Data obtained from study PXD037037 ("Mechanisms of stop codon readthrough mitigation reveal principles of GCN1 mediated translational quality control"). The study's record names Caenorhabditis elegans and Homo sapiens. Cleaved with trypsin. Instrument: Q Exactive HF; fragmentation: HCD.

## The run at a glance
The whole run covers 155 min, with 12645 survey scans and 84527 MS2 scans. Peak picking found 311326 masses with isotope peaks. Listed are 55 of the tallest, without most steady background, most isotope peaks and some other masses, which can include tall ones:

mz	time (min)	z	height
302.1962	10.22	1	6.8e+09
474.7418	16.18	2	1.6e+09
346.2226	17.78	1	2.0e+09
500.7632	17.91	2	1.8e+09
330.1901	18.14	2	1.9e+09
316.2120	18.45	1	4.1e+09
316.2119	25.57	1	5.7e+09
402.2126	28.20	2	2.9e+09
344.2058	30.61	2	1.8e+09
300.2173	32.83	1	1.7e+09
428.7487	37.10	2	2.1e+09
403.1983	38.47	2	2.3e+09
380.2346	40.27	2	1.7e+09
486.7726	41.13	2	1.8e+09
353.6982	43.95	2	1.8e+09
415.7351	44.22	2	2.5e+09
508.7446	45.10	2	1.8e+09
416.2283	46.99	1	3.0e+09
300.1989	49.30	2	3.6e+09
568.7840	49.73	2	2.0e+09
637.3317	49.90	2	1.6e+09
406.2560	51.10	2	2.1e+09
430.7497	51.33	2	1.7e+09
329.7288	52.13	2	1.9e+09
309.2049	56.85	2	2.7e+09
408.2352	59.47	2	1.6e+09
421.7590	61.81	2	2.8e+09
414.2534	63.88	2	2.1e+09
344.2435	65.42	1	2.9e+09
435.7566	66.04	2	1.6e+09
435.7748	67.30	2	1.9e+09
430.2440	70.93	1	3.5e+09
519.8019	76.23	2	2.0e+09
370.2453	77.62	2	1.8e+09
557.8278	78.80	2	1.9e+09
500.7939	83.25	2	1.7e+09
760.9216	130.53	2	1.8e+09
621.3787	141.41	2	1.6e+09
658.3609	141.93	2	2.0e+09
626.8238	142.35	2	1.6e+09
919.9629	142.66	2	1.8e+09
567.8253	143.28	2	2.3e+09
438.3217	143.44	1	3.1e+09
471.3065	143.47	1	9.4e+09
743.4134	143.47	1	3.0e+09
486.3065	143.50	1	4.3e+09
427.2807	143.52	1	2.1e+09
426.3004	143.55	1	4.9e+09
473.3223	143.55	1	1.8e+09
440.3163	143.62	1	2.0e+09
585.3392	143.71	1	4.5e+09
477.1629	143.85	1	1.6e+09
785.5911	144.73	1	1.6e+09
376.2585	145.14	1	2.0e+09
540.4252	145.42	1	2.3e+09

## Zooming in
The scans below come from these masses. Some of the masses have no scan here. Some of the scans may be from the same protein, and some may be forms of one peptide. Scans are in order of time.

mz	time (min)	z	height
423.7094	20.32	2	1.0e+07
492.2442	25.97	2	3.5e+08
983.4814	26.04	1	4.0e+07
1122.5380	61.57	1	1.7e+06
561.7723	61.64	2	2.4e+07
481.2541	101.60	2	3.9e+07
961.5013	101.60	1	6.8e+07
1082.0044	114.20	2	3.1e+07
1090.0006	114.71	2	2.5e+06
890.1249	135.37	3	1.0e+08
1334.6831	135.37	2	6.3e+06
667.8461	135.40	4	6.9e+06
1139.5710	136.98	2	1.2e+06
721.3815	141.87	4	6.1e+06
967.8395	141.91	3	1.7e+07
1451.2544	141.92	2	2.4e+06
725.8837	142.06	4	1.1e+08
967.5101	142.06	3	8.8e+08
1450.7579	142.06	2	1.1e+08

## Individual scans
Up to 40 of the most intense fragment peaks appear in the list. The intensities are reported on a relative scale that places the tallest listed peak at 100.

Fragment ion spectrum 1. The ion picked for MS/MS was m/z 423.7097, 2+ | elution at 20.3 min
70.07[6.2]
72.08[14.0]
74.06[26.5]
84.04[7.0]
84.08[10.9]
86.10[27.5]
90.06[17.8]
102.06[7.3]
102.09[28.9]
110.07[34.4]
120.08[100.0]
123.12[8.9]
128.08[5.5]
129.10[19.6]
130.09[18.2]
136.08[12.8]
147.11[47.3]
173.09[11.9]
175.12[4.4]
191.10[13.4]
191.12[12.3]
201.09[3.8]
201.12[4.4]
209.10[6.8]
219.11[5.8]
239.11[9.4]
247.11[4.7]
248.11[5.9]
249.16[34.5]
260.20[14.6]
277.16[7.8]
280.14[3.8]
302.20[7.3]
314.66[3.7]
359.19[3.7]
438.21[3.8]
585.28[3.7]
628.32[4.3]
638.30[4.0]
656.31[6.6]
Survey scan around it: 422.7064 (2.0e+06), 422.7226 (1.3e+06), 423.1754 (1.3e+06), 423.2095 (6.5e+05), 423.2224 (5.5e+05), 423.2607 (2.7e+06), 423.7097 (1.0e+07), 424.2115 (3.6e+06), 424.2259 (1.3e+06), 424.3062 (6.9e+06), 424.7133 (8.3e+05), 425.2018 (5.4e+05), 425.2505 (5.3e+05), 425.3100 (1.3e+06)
Leading candidate: FAAHTGATA (65%); anything else (35%)
Ion assignments:
70.07[6.2] "none"
72.08[14.0] "none"
74.06[26.5] "immonium T"
84.04[7.0] "none"
84.08[10.9] "none"
86.10[27.5] "none"
90.06[17.8] "y1"
102.06[7.3] "none"
102.09[28.9] "none"
110.07[34.4] "immonium H"
120.08[100.0] "immonium F"
123.12[8.9] "none"
128.08[5.5] "none"
129.10[19.6] "none"
130.09[18.2] "none"
136.08[12.8] "none"
147.11[47.3] "none"
173.09[11.9] "y2-H2O"
175.12[4.4] "none"
191.10[13.4] "y2"
191.12[12.3] "a2"
201.09[3.8] "none"
201.12[4.4] "none"
209.10[6.8] "none"
219.11[5.8] "b2"
239.11[9.4] "none"
247.11[4.7] "none"
248.11[5.9] "none"
249.16[34.5] "none"
260.20[14.6] "none"
277.16[7.8] "none"
280.14[3.8] "int AAH"
302.20[7.3] "none"
314.66[3.7] "none"
359.19[3.7] "none"
438.21[3.8] "none"
585.28[3.7] "b6"
628.32[4.3] "a7"
638.30[4.0] "b7-H2O"
656.31[6.6] "b7"

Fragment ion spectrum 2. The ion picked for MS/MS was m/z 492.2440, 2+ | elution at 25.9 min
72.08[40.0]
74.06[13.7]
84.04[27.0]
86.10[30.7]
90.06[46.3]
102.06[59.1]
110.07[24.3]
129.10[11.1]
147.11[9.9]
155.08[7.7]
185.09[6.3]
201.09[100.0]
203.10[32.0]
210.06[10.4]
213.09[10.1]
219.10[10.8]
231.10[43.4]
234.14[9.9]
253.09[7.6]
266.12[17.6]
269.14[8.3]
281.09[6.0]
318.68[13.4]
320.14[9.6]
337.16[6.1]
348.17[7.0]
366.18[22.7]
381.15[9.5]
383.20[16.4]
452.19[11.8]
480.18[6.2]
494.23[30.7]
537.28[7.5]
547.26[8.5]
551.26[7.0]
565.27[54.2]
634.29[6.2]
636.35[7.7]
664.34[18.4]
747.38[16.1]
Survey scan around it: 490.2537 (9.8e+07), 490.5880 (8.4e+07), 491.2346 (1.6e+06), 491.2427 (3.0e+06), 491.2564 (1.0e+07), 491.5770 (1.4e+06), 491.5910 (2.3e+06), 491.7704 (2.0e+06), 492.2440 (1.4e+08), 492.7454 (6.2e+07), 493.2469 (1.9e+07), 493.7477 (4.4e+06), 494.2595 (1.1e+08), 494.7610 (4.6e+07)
Leading candidate: IDHQAVTEA (99%)
Ion assignments:
72.08[40.0] "immonium V"
74.06[13.7] "immonium T"
84.04[27.0] "immonium E-H2O"
86.10[30.7] "immonium L/I"
90.06[46.3] "y1"
102.06[59.1] "immonium E"
110.07[24.3] "immonium H"
129.10[11.1] "none"
147.11[9.9] "none"
155.08[7.7] "none"
185.09[6.3] "none"
201.09[100.0] "y2-H2O"
203.10[32.0] "int TE-CO"
210.06[10.4] "none"
213.09[10.1] "int TE-H2O"
219.10[10.8] "y2"
231.10[43.4] "int TE"
234.14[9.9] "none"
253.09[7.6] "int DH"
266.12[17.6] "int HQ"
269.14[8.3] "none"
281.09[6.0] "none"
318.68[13.4] "none"
320.14[9.6] "y3"
337.16[6.1] "int HQA"
348.17[7.0] "b3-H2O"
366.18[22.7] "b3"
381.15[9.5] "int DHQ"
383.20[16.4] "none"
452.19[11.8] "int DHQA"
480.18[6.2] "none"
494.23[30.7] "b4"
537.28[7.5] "a5"
547.26[8.5] "b5-H2O"
551.26[7.0] "none"
565.27[54.2] "b5"
634.29[6.2] "none"
636.35[7.7] "a6"
664.34[18.4] "b6"
747.38[16.1] "b7-H2O"

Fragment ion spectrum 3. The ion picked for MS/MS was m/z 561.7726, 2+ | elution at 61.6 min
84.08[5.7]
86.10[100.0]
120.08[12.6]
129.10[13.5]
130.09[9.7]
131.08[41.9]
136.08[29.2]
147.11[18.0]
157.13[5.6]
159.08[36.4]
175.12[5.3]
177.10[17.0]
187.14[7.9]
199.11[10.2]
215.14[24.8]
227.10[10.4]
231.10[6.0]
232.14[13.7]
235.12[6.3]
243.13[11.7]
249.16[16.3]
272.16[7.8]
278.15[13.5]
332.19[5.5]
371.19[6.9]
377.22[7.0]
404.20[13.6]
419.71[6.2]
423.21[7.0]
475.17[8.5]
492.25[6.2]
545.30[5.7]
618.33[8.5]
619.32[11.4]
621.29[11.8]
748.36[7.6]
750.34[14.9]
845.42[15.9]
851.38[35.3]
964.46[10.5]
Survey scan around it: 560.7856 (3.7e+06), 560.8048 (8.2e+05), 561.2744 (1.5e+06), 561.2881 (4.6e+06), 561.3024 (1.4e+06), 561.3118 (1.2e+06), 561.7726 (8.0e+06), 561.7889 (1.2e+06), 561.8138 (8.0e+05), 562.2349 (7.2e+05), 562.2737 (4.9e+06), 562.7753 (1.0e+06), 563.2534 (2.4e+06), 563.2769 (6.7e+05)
Leading candidate: SALTEEDVMK (99%)
Ion assignments:
84.08[5.7] "immonium K-NH3"
86.10[100.0] "immonium L/I"
120.08[12.6] "none"
129.10[13.5] "y1-H2O"
130.09[9.7] "y1-NH3"
131.08[41.9] "a2"
136.08[29.2] "none"
147.11[18.0] "y1"
157.13[5.6] "none"
159.08[36.4] "b2"
175.12[5.3] "none"
177.10[17.0] "none"
187.14[7.9] "int LT-CO"
199.11[10.2] "none"
215.14[24.8] "int LT"
227.10[10.4] "none"
231.10[6.0] "int TE"
232.14[13.7] "none"
235.12[6.3] "none"
243.13[11.7] "none"
249.16[16.3] "none"
272.16[7.8] "b3"
278.15[13.5] "y2"
332.19[5.5] "none"
371.19[6.9] "none"
377.22[7.0] "y3"
404.20[13.6] "none"
419.71[6.2] "none"
423.21[7.0] "none"
475.17[8.5] "int TEED"
492.25[6.2] "y4"
545.30[5.7] "none"
618.33[8.5] "none"
619.32[11.4] "none"
621.29[11.8] "y5"
748.36[7.6] "none"
750.34[14.9] "y6"
845.42[15.9] "none"
851.38[35.3] "y7"
964.46[10.5] "y8"

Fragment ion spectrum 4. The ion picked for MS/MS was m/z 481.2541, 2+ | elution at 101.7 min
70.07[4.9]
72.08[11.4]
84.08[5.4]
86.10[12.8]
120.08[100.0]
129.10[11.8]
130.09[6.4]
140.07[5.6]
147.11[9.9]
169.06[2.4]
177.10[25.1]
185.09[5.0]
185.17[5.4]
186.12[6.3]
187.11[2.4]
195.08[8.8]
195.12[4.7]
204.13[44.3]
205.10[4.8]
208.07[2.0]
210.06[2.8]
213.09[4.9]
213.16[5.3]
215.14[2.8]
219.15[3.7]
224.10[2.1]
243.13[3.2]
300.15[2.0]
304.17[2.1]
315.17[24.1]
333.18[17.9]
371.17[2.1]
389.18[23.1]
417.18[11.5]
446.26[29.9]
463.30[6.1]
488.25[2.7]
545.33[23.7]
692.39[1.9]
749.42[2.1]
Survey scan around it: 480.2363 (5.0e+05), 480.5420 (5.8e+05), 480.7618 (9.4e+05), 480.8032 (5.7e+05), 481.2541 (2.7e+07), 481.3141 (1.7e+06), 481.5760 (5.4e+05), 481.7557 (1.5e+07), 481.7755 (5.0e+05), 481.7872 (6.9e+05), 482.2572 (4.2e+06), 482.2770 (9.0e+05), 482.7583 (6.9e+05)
Leading candidate: (-17.03)-QTGFVLEGK (99%)
Ion assignments:
70.07[4.9] "none"
72.08[11.4] "immonium V"
84.08[5.4] "immonium K-NH3"
86.10[12.8] "immonium L/I"
120.08[100.0] "immonium F"
129.10[11.8] "y1-H2O"
130.09[6.4] "y1-NH3"
140.07[5.6] "none"
147.11[9.9] "y1"
169.06[2.4] "none"
177.10[25.1] "int GF-CO"
185.09[5.0] "a2"
185.17[5.4] "int VL-CO"
186.12[6.3] "y2-H2O"
187.11[2.4] "y2-NH3"
195.08[8.8] "b2-H2O"
195.12[4.7] "none"
204.13[44.3] "y2"
205.10[4.8] "int GF"
208.07[2.0] "none"
210.06[2.8] "none"
213.09[4.9] "b2"
213.16[5.3] "int VL"
215.14[2.8] "int LE-CO"
219.15[3.7] "none"
224.10[2.1] "none"
243.13[3.2] "int LE"
300.15[2.0] "int LEG"
304.17[2.1] "int GFV"
315.17[24.1] "y3-H2O"
333.18[17.9] "y3"
371.17[2.1] "none"
389.18[23.1] "a4"
417.18[11.5] "b4"
446.26[29.9] "y4"
463.30[6.1] "none"
488.25[2.7] "none"
545.33[23.7] "y5"
692.39[1.9] "y6"
749.42[2.1] "y7"

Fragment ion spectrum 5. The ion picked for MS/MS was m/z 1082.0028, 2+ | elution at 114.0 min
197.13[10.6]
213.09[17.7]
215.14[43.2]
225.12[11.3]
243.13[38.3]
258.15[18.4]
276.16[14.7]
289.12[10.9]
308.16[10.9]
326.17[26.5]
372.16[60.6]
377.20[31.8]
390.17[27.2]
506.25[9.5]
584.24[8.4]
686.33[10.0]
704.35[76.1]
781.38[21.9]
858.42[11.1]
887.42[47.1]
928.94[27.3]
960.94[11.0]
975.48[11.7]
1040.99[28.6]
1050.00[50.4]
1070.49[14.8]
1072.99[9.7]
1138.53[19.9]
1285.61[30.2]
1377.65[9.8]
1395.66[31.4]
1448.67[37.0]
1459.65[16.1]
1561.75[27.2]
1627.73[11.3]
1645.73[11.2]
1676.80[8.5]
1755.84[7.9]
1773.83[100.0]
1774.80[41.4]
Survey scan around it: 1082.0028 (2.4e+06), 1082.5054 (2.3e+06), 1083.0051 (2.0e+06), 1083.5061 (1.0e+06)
Leading candidate: EIM(+15.99)PDLYFYRDPTETEK (99%)
Ion assignments:
197.13[10.6] "none"
213.09[17.7] "int PD"
215.14[43.2] "a2"
225.12[11.3] "b2-H2O"
243.13[38.3] "b2"
258.15[18.4] "y2-H2O"
276.16[14.7] "y2"
289.12[10.9] "none"
308.16[10.9] "none"
326.17[26.5] "b3-CH4SO"
372.16[60.6] "b3-H2O"
377.20[31.8] "y3"
390.17[27.2] "b3"
506.25[9.5] "y4"
584.24[8.4] "b5-H2O"
686.33[10.0] "y6-H2O"
704.35[76.1] "y6"
781.38[21.9] "y12²⁺"
858.42[11.1] "none"
887.42[47.1] "y14²⁺"
928.94[27.3] "y15-CH4SO²⁺"
960.94[11.0] "y15²⁺"
975.48[11.7] "y8"
1040.99[28.6] "none"
1050.00[50.4] "precursor-CH4SO²⁺"
1070.49[14.8] "none"
1072.99[9.7] "precursor-H2O²⁺"
1138.53[19.9] "y9"
1285.61[30.2] "y10"
1377.65[9.8] "none"
1395.66[31.4] "b11-CH4SO"
1448.67[37.0] "y11"
1459.65[16.1] "b11"
1561.75[27.2] "y12"
1627.73[11.3] "none"
1645.73[11.2] "none"
1676.80[8.5] "none"
1755.84[7.9] "none"
1773.83[100.0] "y14"
1774.80[41.4] "none"

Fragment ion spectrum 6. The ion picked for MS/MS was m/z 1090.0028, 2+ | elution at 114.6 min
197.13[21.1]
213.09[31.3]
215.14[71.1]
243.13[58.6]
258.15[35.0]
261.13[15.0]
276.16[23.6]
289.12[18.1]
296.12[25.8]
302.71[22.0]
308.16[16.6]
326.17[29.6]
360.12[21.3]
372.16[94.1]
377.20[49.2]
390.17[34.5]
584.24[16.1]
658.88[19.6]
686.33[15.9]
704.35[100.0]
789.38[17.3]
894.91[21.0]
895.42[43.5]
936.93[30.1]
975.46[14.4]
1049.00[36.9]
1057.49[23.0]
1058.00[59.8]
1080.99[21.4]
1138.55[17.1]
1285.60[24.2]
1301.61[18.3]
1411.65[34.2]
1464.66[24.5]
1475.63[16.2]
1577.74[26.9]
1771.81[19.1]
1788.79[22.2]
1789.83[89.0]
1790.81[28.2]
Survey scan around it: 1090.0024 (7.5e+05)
Leading candidate: unidentified

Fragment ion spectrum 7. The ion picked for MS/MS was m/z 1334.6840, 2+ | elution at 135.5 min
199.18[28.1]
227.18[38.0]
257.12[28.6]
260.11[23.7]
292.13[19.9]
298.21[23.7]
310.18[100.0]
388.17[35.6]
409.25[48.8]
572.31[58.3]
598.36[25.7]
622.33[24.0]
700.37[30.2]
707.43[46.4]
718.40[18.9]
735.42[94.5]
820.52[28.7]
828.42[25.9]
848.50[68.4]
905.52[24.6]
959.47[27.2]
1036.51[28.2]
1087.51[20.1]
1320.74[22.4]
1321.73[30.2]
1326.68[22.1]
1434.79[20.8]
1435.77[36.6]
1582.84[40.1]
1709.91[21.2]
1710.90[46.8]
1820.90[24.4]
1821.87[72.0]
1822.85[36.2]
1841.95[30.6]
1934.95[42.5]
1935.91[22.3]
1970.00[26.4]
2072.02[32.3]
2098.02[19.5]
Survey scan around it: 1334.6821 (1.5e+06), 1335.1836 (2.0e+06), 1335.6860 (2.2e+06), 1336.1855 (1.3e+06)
Leading candidate: LLATQAHLGSTNLNFQMQQYVYK (99%)
Ion assignments:
199.18[28.1] "a2"
227.18[38.0] "b2"
257.12[28.6] "int QQ"
260.11[23.7] "int QM"
292.13[19.9] "int QY"
298.21[23.7] "b3"
310.18[100.0] "y2"
388.17[35.6] "int QMQ"
409.25[48.8] "y3"
572.31[58.3] "y4"
598.36[25.7] "b6"
622.33[24.0] "none"
700.37[30.2] "y5"
707.43[46.4] "a7"
718.40[18.9] "none"
735.42[94.5] "b7"
820.52[28.7] "none"
828.42[25.9] "y6"
848.50[68.4] "b8"
905.52[24.6] "b9"
959.47[27.2] "y7"
1036.51[28.2] "none"
1087.51[20.1] "none"
1320.74[22.4] "b13"
1321.73[30.2] "none"
1326.68[22.1] "none"
1434.79[20.8] "none"
1435.77[36.6] "none"
1582.84[40.1] "none"
1709.91[21.2] "b16"
1710.90[46.8] "none"
1820.90[24.4] "none"
1821.87[72.0] "none"
1822.85[36.2] "none"
1841.95[30.6] "none"
1934.95[42.5] "none"
1935.91[22.3] "none"
1970.00[26.4] "none"
2072.02[32.3] "none"
2098.02[19.5] "none"

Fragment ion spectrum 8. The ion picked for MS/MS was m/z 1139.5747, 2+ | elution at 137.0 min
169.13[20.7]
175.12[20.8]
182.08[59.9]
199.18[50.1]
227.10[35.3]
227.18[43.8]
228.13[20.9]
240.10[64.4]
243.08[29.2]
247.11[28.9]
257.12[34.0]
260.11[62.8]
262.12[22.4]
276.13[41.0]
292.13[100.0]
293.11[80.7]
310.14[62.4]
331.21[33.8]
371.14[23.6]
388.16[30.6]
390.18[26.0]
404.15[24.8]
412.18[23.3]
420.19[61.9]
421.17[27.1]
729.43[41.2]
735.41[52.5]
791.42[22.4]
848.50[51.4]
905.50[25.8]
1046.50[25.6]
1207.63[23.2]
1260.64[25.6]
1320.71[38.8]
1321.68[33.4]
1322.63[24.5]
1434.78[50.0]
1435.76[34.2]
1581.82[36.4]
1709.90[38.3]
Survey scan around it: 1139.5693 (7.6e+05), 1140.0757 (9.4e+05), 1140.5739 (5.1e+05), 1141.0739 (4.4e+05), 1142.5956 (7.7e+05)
Against scan 7, the neutral mass is about 390.22 Da lighter. Recurring here: that scan's b2, b7, b8, b9, b13 and b16. Moved by the same mass: that scan's y5 to 310.14 (y2 here).
Leading candidate: LLATQAHLGSTNLNFQMQQY (99%)
Ion assignments:
169.13[20.7] "none"
175.12[20.8] "none"
182.08[59.9] "y1"
199.18[50.1] "a2"
227.10[35.3] "none"
227.18[43.8] "b2"
228.13[20.9] "int NL"
240.10[64.4] "none"
243.08[29.2] "none"
247.11[28.9] "none"
257.12[34.0] "int QQ"
260.11[62.8] "int QM"
262.12[22.4] "int NF"
276.13[41.0] "int FQ"
292.13[100.0] "y2-H2O"
293.11[80.7] "y2-NH3"
310.14[62.4] "y2"
331.21[33.8] "none"
371.14[23.6] "none"
388.16[30.6] "int QMQ"
390.18[26.0] "int NFQ"
404.15[24.8] "none"
412.18[23.3] "none"
420.19[61.9] "y3-H2O"
421.17[27.1] "y3-NH3"
729.43[41.2] "none"
735.41[52.5] "b7"
791.42[22.4] "b15²⁺"
848.50[51.4] "b8"
905.50[25.8] "b9"
1046.50[25.6] "none"
1207.63[23.2] "b12"
1260.64[25.6] "none"
1320.71[38.8] "b13"
1321.68[33.4] "none"
1322.63[24.5] "none"
1434.78[50.0] "b14"
1435.76[34.2] "none"
1581.82[36.4] "b15"
1709.90[38.3] "b16"

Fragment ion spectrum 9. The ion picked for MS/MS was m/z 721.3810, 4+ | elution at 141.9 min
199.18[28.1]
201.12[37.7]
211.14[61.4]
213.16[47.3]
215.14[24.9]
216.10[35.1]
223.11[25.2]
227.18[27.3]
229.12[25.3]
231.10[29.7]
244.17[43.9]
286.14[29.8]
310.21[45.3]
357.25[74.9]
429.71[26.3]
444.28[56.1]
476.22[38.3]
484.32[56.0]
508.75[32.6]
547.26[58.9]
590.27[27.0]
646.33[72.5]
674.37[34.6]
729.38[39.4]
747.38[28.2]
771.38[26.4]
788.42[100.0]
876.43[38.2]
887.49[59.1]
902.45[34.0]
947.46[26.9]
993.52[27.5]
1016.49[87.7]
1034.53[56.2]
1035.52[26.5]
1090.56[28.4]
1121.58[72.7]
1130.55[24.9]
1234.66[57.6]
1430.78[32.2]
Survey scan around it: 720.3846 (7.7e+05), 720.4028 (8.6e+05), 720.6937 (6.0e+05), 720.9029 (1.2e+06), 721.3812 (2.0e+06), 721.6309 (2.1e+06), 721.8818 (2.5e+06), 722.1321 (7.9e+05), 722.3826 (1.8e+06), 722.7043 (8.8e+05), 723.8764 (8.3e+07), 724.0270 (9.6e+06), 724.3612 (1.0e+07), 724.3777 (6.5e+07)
Leading candidate: ID(-18.01)HQAVTEASYVGVPVISFVNTESPLK (80%); anything else (20%)
Ion assignments:
199.18[28.1] "none"
201.12[37.7] "int VT"
211.14[61.4] "int PL"
213.16[47.3] "int VI"
215.14[24.9] "none"
216.10[35.1] "int NT"
223.11[25.2] "none"
227.18[27.3] "none"
229.12[25.3] "none"
231.10[29.7] "int TE"
244.17[43.9] "none"
286.14[29.8] "none"
310.21[45.3] "int PVI"
357.25[74.9] "y3"
429.71[26.3] "b8-H2O²⁺"
444.28[56.1] "y4"
476.22[38.3] "b4"
484.32[56.0] "none"
508.75[32.6] "b10-H2O²⁺"
547.26[58.9] "b5"
590.27[27.0] "b11-H2O²⁺"
646.33[72.5] "b6"
674.37[34.6] "y6"
729.38[39.4] "b7-H2O"
747.38[28.2] "b7"
771.38[26.4] "y7-NH3"
788.42[100.0] "y7"
876.43[38.2] "b8"
887.49[59.1] "y8"
902.45[34.0] "none"
947.46[26.9] "b9"
993.52[27.5] "none"
1016.49[87.7] "b10-H2O"
1034.53[56.2] "none"
1035.52[26.5] "none"
1090.56[28.4] "none"
1121.58[72.7] "y10"
1130.55[24.9] "none"
1234.66[57.6] "y11"
1430.78[32.2] "y13"

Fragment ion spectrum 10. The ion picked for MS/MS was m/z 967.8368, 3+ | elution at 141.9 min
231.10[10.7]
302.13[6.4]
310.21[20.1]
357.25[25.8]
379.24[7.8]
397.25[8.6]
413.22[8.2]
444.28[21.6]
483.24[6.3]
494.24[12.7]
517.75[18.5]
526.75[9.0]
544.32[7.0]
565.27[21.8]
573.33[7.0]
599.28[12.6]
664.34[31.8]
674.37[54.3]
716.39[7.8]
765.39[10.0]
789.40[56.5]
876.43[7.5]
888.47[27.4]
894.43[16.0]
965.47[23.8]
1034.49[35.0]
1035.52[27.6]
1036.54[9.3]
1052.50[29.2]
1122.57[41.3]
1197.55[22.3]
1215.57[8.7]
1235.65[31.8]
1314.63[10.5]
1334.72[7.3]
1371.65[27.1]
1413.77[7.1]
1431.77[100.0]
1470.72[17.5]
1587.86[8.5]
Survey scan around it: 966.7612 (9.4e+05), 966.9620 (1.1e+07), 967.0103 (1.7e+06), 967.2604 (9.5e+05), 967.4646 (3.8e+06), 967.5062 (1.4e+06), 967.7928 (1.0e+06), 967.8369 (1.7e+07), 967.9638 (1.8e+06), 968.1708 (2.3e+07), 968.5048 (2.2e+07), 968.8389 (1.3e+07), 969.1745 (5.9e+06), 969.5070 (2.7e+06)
Relative to scan 2, the neutral mass is about 1918.02 Da heavier. Recurring here: that scan's b4, b5 and b6.
Leading candidate: IDHQAVTEASYVGVPVISFVN(+0.98)TESPLK (99%)
Ion assignments:
231.10[10.7] "int TE"
302.13[6.4] "int TEA"
310.21[20.1] "int PVI"
357.25[25.8] "y3"
379.24[7.8] "none"
397.25[8.6] "int PVIS"
413.22[8.2] "none"
444.28[21.6] "y4"
483.24[6.3] "b9²⁺"
494.24[12.7] "b4"
517.75[18.5] "b10-H2O²⁺"
526.75[9.0] "b10²⁺"
544.32[7.0] "none"
565.27[21.8] "b5"
573.33[7.0] "y5"
599.28[12.6] "b11-H2O²⁺"
664.34[31.8] "b6"
674.37[54.3] "y6"
716.39[7.8] "y13²⁺"
765.39[10.0] "b7"
789.40[56.5] "y7"
876.43[7.5] "b8-H2O"
888.47[27.4] "y8"
894.43[16.0] "b8"
965.47[23.8] "b9"
1034.49[35.0] "b10-H2O"
1035.52[27.6] "none"
1036.54[9.3] "none"
1052.50[29.2] "b10"
1122.57[41.3] "y10"
1197.55[22.3] "b11-H2O"
1215.57[8.7] "b11"
1235.65[31.8] "y11"
1314.63[10.5] "b12"
1334.72[7.3] "y12"
1371.65[27.1] "b13"
1413.77[7.1] "y13-H2O"
1431.77[100.0] "y13"
1470.72[17.5] "b14"
1587.86[8.5] "y15"

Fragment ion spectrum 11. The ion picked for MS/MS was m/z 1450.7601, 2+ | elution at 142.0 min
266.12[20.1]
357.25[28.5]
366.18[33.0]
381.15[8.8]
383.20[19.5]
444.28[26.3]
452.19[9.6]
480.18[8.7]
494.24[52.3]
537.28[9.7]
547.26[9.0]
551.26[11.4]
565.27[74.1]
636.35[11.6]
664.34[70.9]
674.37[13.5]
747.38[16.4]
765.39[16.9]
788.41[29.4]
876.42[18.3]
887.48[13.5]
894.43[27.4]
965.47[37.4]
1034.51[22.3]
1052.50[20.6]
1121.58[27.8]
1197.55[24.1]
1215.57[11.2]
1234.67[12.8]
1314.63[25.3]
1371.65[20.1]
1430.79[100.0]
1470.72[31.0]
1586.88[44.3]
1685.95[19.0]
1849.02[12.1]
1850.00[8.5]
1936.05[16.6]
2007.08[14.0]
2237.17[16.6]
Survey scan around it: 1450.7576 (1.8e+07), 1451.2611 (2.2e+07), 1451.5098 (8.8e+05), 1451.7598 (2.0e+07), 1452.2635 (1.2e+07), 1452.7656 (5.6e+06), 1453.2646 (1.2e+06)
Relative to scan 10, the neutral mass is about 0.98 Da lighter. Recurring here: scan 10's b10, b11, b12, b13, b14, y3, y4 and y6. Moved by the same mass: scan 10's y7 to 788.41, y8 to 887.48, y10 to 1121.58, y11 to 1234.67, y13 to 1430.79.
Leading candidate: IDHQAVTEASYVGVPVISFVNTESPLK (99%)
Ion assignments:
266.12[20.1] "int HQ"
357.25[28.5] "y3"
366.18[33.0] "b3"
381.15[8.8] "int DHQ"
383.20[19.5] "none"
444.28[26.3] "y4"
452.19[9.6] "int DHQA"
480.18[8.7] "none"
494.24[52.3] "b4"
537.28[9.7] "a5"
547.26[9.0] "b5-H2O"
551.26[11.4] "none"
565.27[74.1] "b5"
636.35[11.6] "a6"
664.34[70.9] "b6"
674.37[13.5] "y6"
747.38[16.4] "b7-H2O"
765.39[16.9] "b7"
788.41[29.4] "y7"
876.42[18.3] "b8-H2O"
887.48[13.5] "y8"
894.43[27.4] "b8"
965.47[37.4] "b9"
1034.51[22.3] "none"
1052.50[20.6] "b10"
1121.58[27.8] "y10"
1197.55[24.1] "b11-H2O"
1215.57[11.2] "b11"
1234.67[12.8] "y11"
1314.63[25.3] "b12"
1371.65[20.1] "b13"
1430.79[100.0] "y13"
1470.72[31.0] "b14"
1586.88[44.3] "y15"
1685.95[19.0] "y16"
1849.02[12.1] "y17"
1850.00[8.5] "none"
1936.05[16.6] "y18"
2007.08[14.0] "y19"
2237.17[16.6] "y21"

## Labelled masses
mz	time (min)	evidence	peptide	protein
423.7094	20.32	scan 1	FAAHTGATA (uncertain)	rps-0, if the peptide is right
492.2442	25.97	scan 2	IDHQAVTEA	rps-0
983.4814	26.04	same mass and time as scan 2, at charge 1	IDHQAVTEA	rps-0
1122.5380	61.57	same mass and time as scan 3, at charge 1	SALTEEDVMK	rps-0
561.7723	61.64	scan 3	SALTEEDVMK	rps-0
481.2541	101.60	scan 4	(-17.03)-QTGFVLEGK	rps-0
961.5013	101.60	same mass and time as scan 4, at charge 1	(-17.03)-QTGFVLEGK	rps-0
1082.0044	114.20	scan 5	EIM(+15.99)PDLYFYRDPTETEK	rps-0
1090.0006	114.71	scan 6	unknown	-
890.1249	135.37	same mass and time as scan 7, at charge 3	LLATQAHLGSTNLNFQMQQYVYK	rps-0
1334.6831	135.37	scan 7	LLATQAHLGSTNLNFQMQQYVYK	rps-0
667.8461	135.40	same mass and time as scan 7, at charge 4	LLATQAHLGSTNLNFQMQQYVYK	rps-0
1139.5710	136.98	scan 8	LLATQAHLGSTNLNFQMQQY	rps-0
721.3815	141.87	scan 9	ID(-18.01)HQAVTEASYVGVPVISFVNTESPLK (uncertain)	rps-0, if the peptide is right
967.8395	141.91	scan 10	IDHQAVTEASYVGVPVISFVN(+0.98)TESPLK	rps-0
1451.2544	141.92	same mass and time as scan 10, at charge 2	IDHQAVTEASYVGVPVISFVN(+0.98)TESPLK	rps-0
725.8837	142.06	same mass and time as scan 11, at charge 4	IDHQAVTEASYVGVPVISFVNTESPLK	rps-0
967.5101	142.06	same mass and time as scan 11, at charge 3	IDHQAVTEASYVGVPVISFVNTESPLK	rps-0
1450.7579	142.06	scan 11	IDHQAVTEASYVGVPVISFVNTESPLK	rps-0

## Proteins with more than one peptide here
- Scans 2, 3, 4, 5, 7, 8, 10 and 11: 7 peptides of Small ribosomal subunit protein uS2 (rps-0, P46769). These scans cover residues 8-40, 129-155 and 192-217 of its 276 residues. Scans 1 and 9 may belong here too.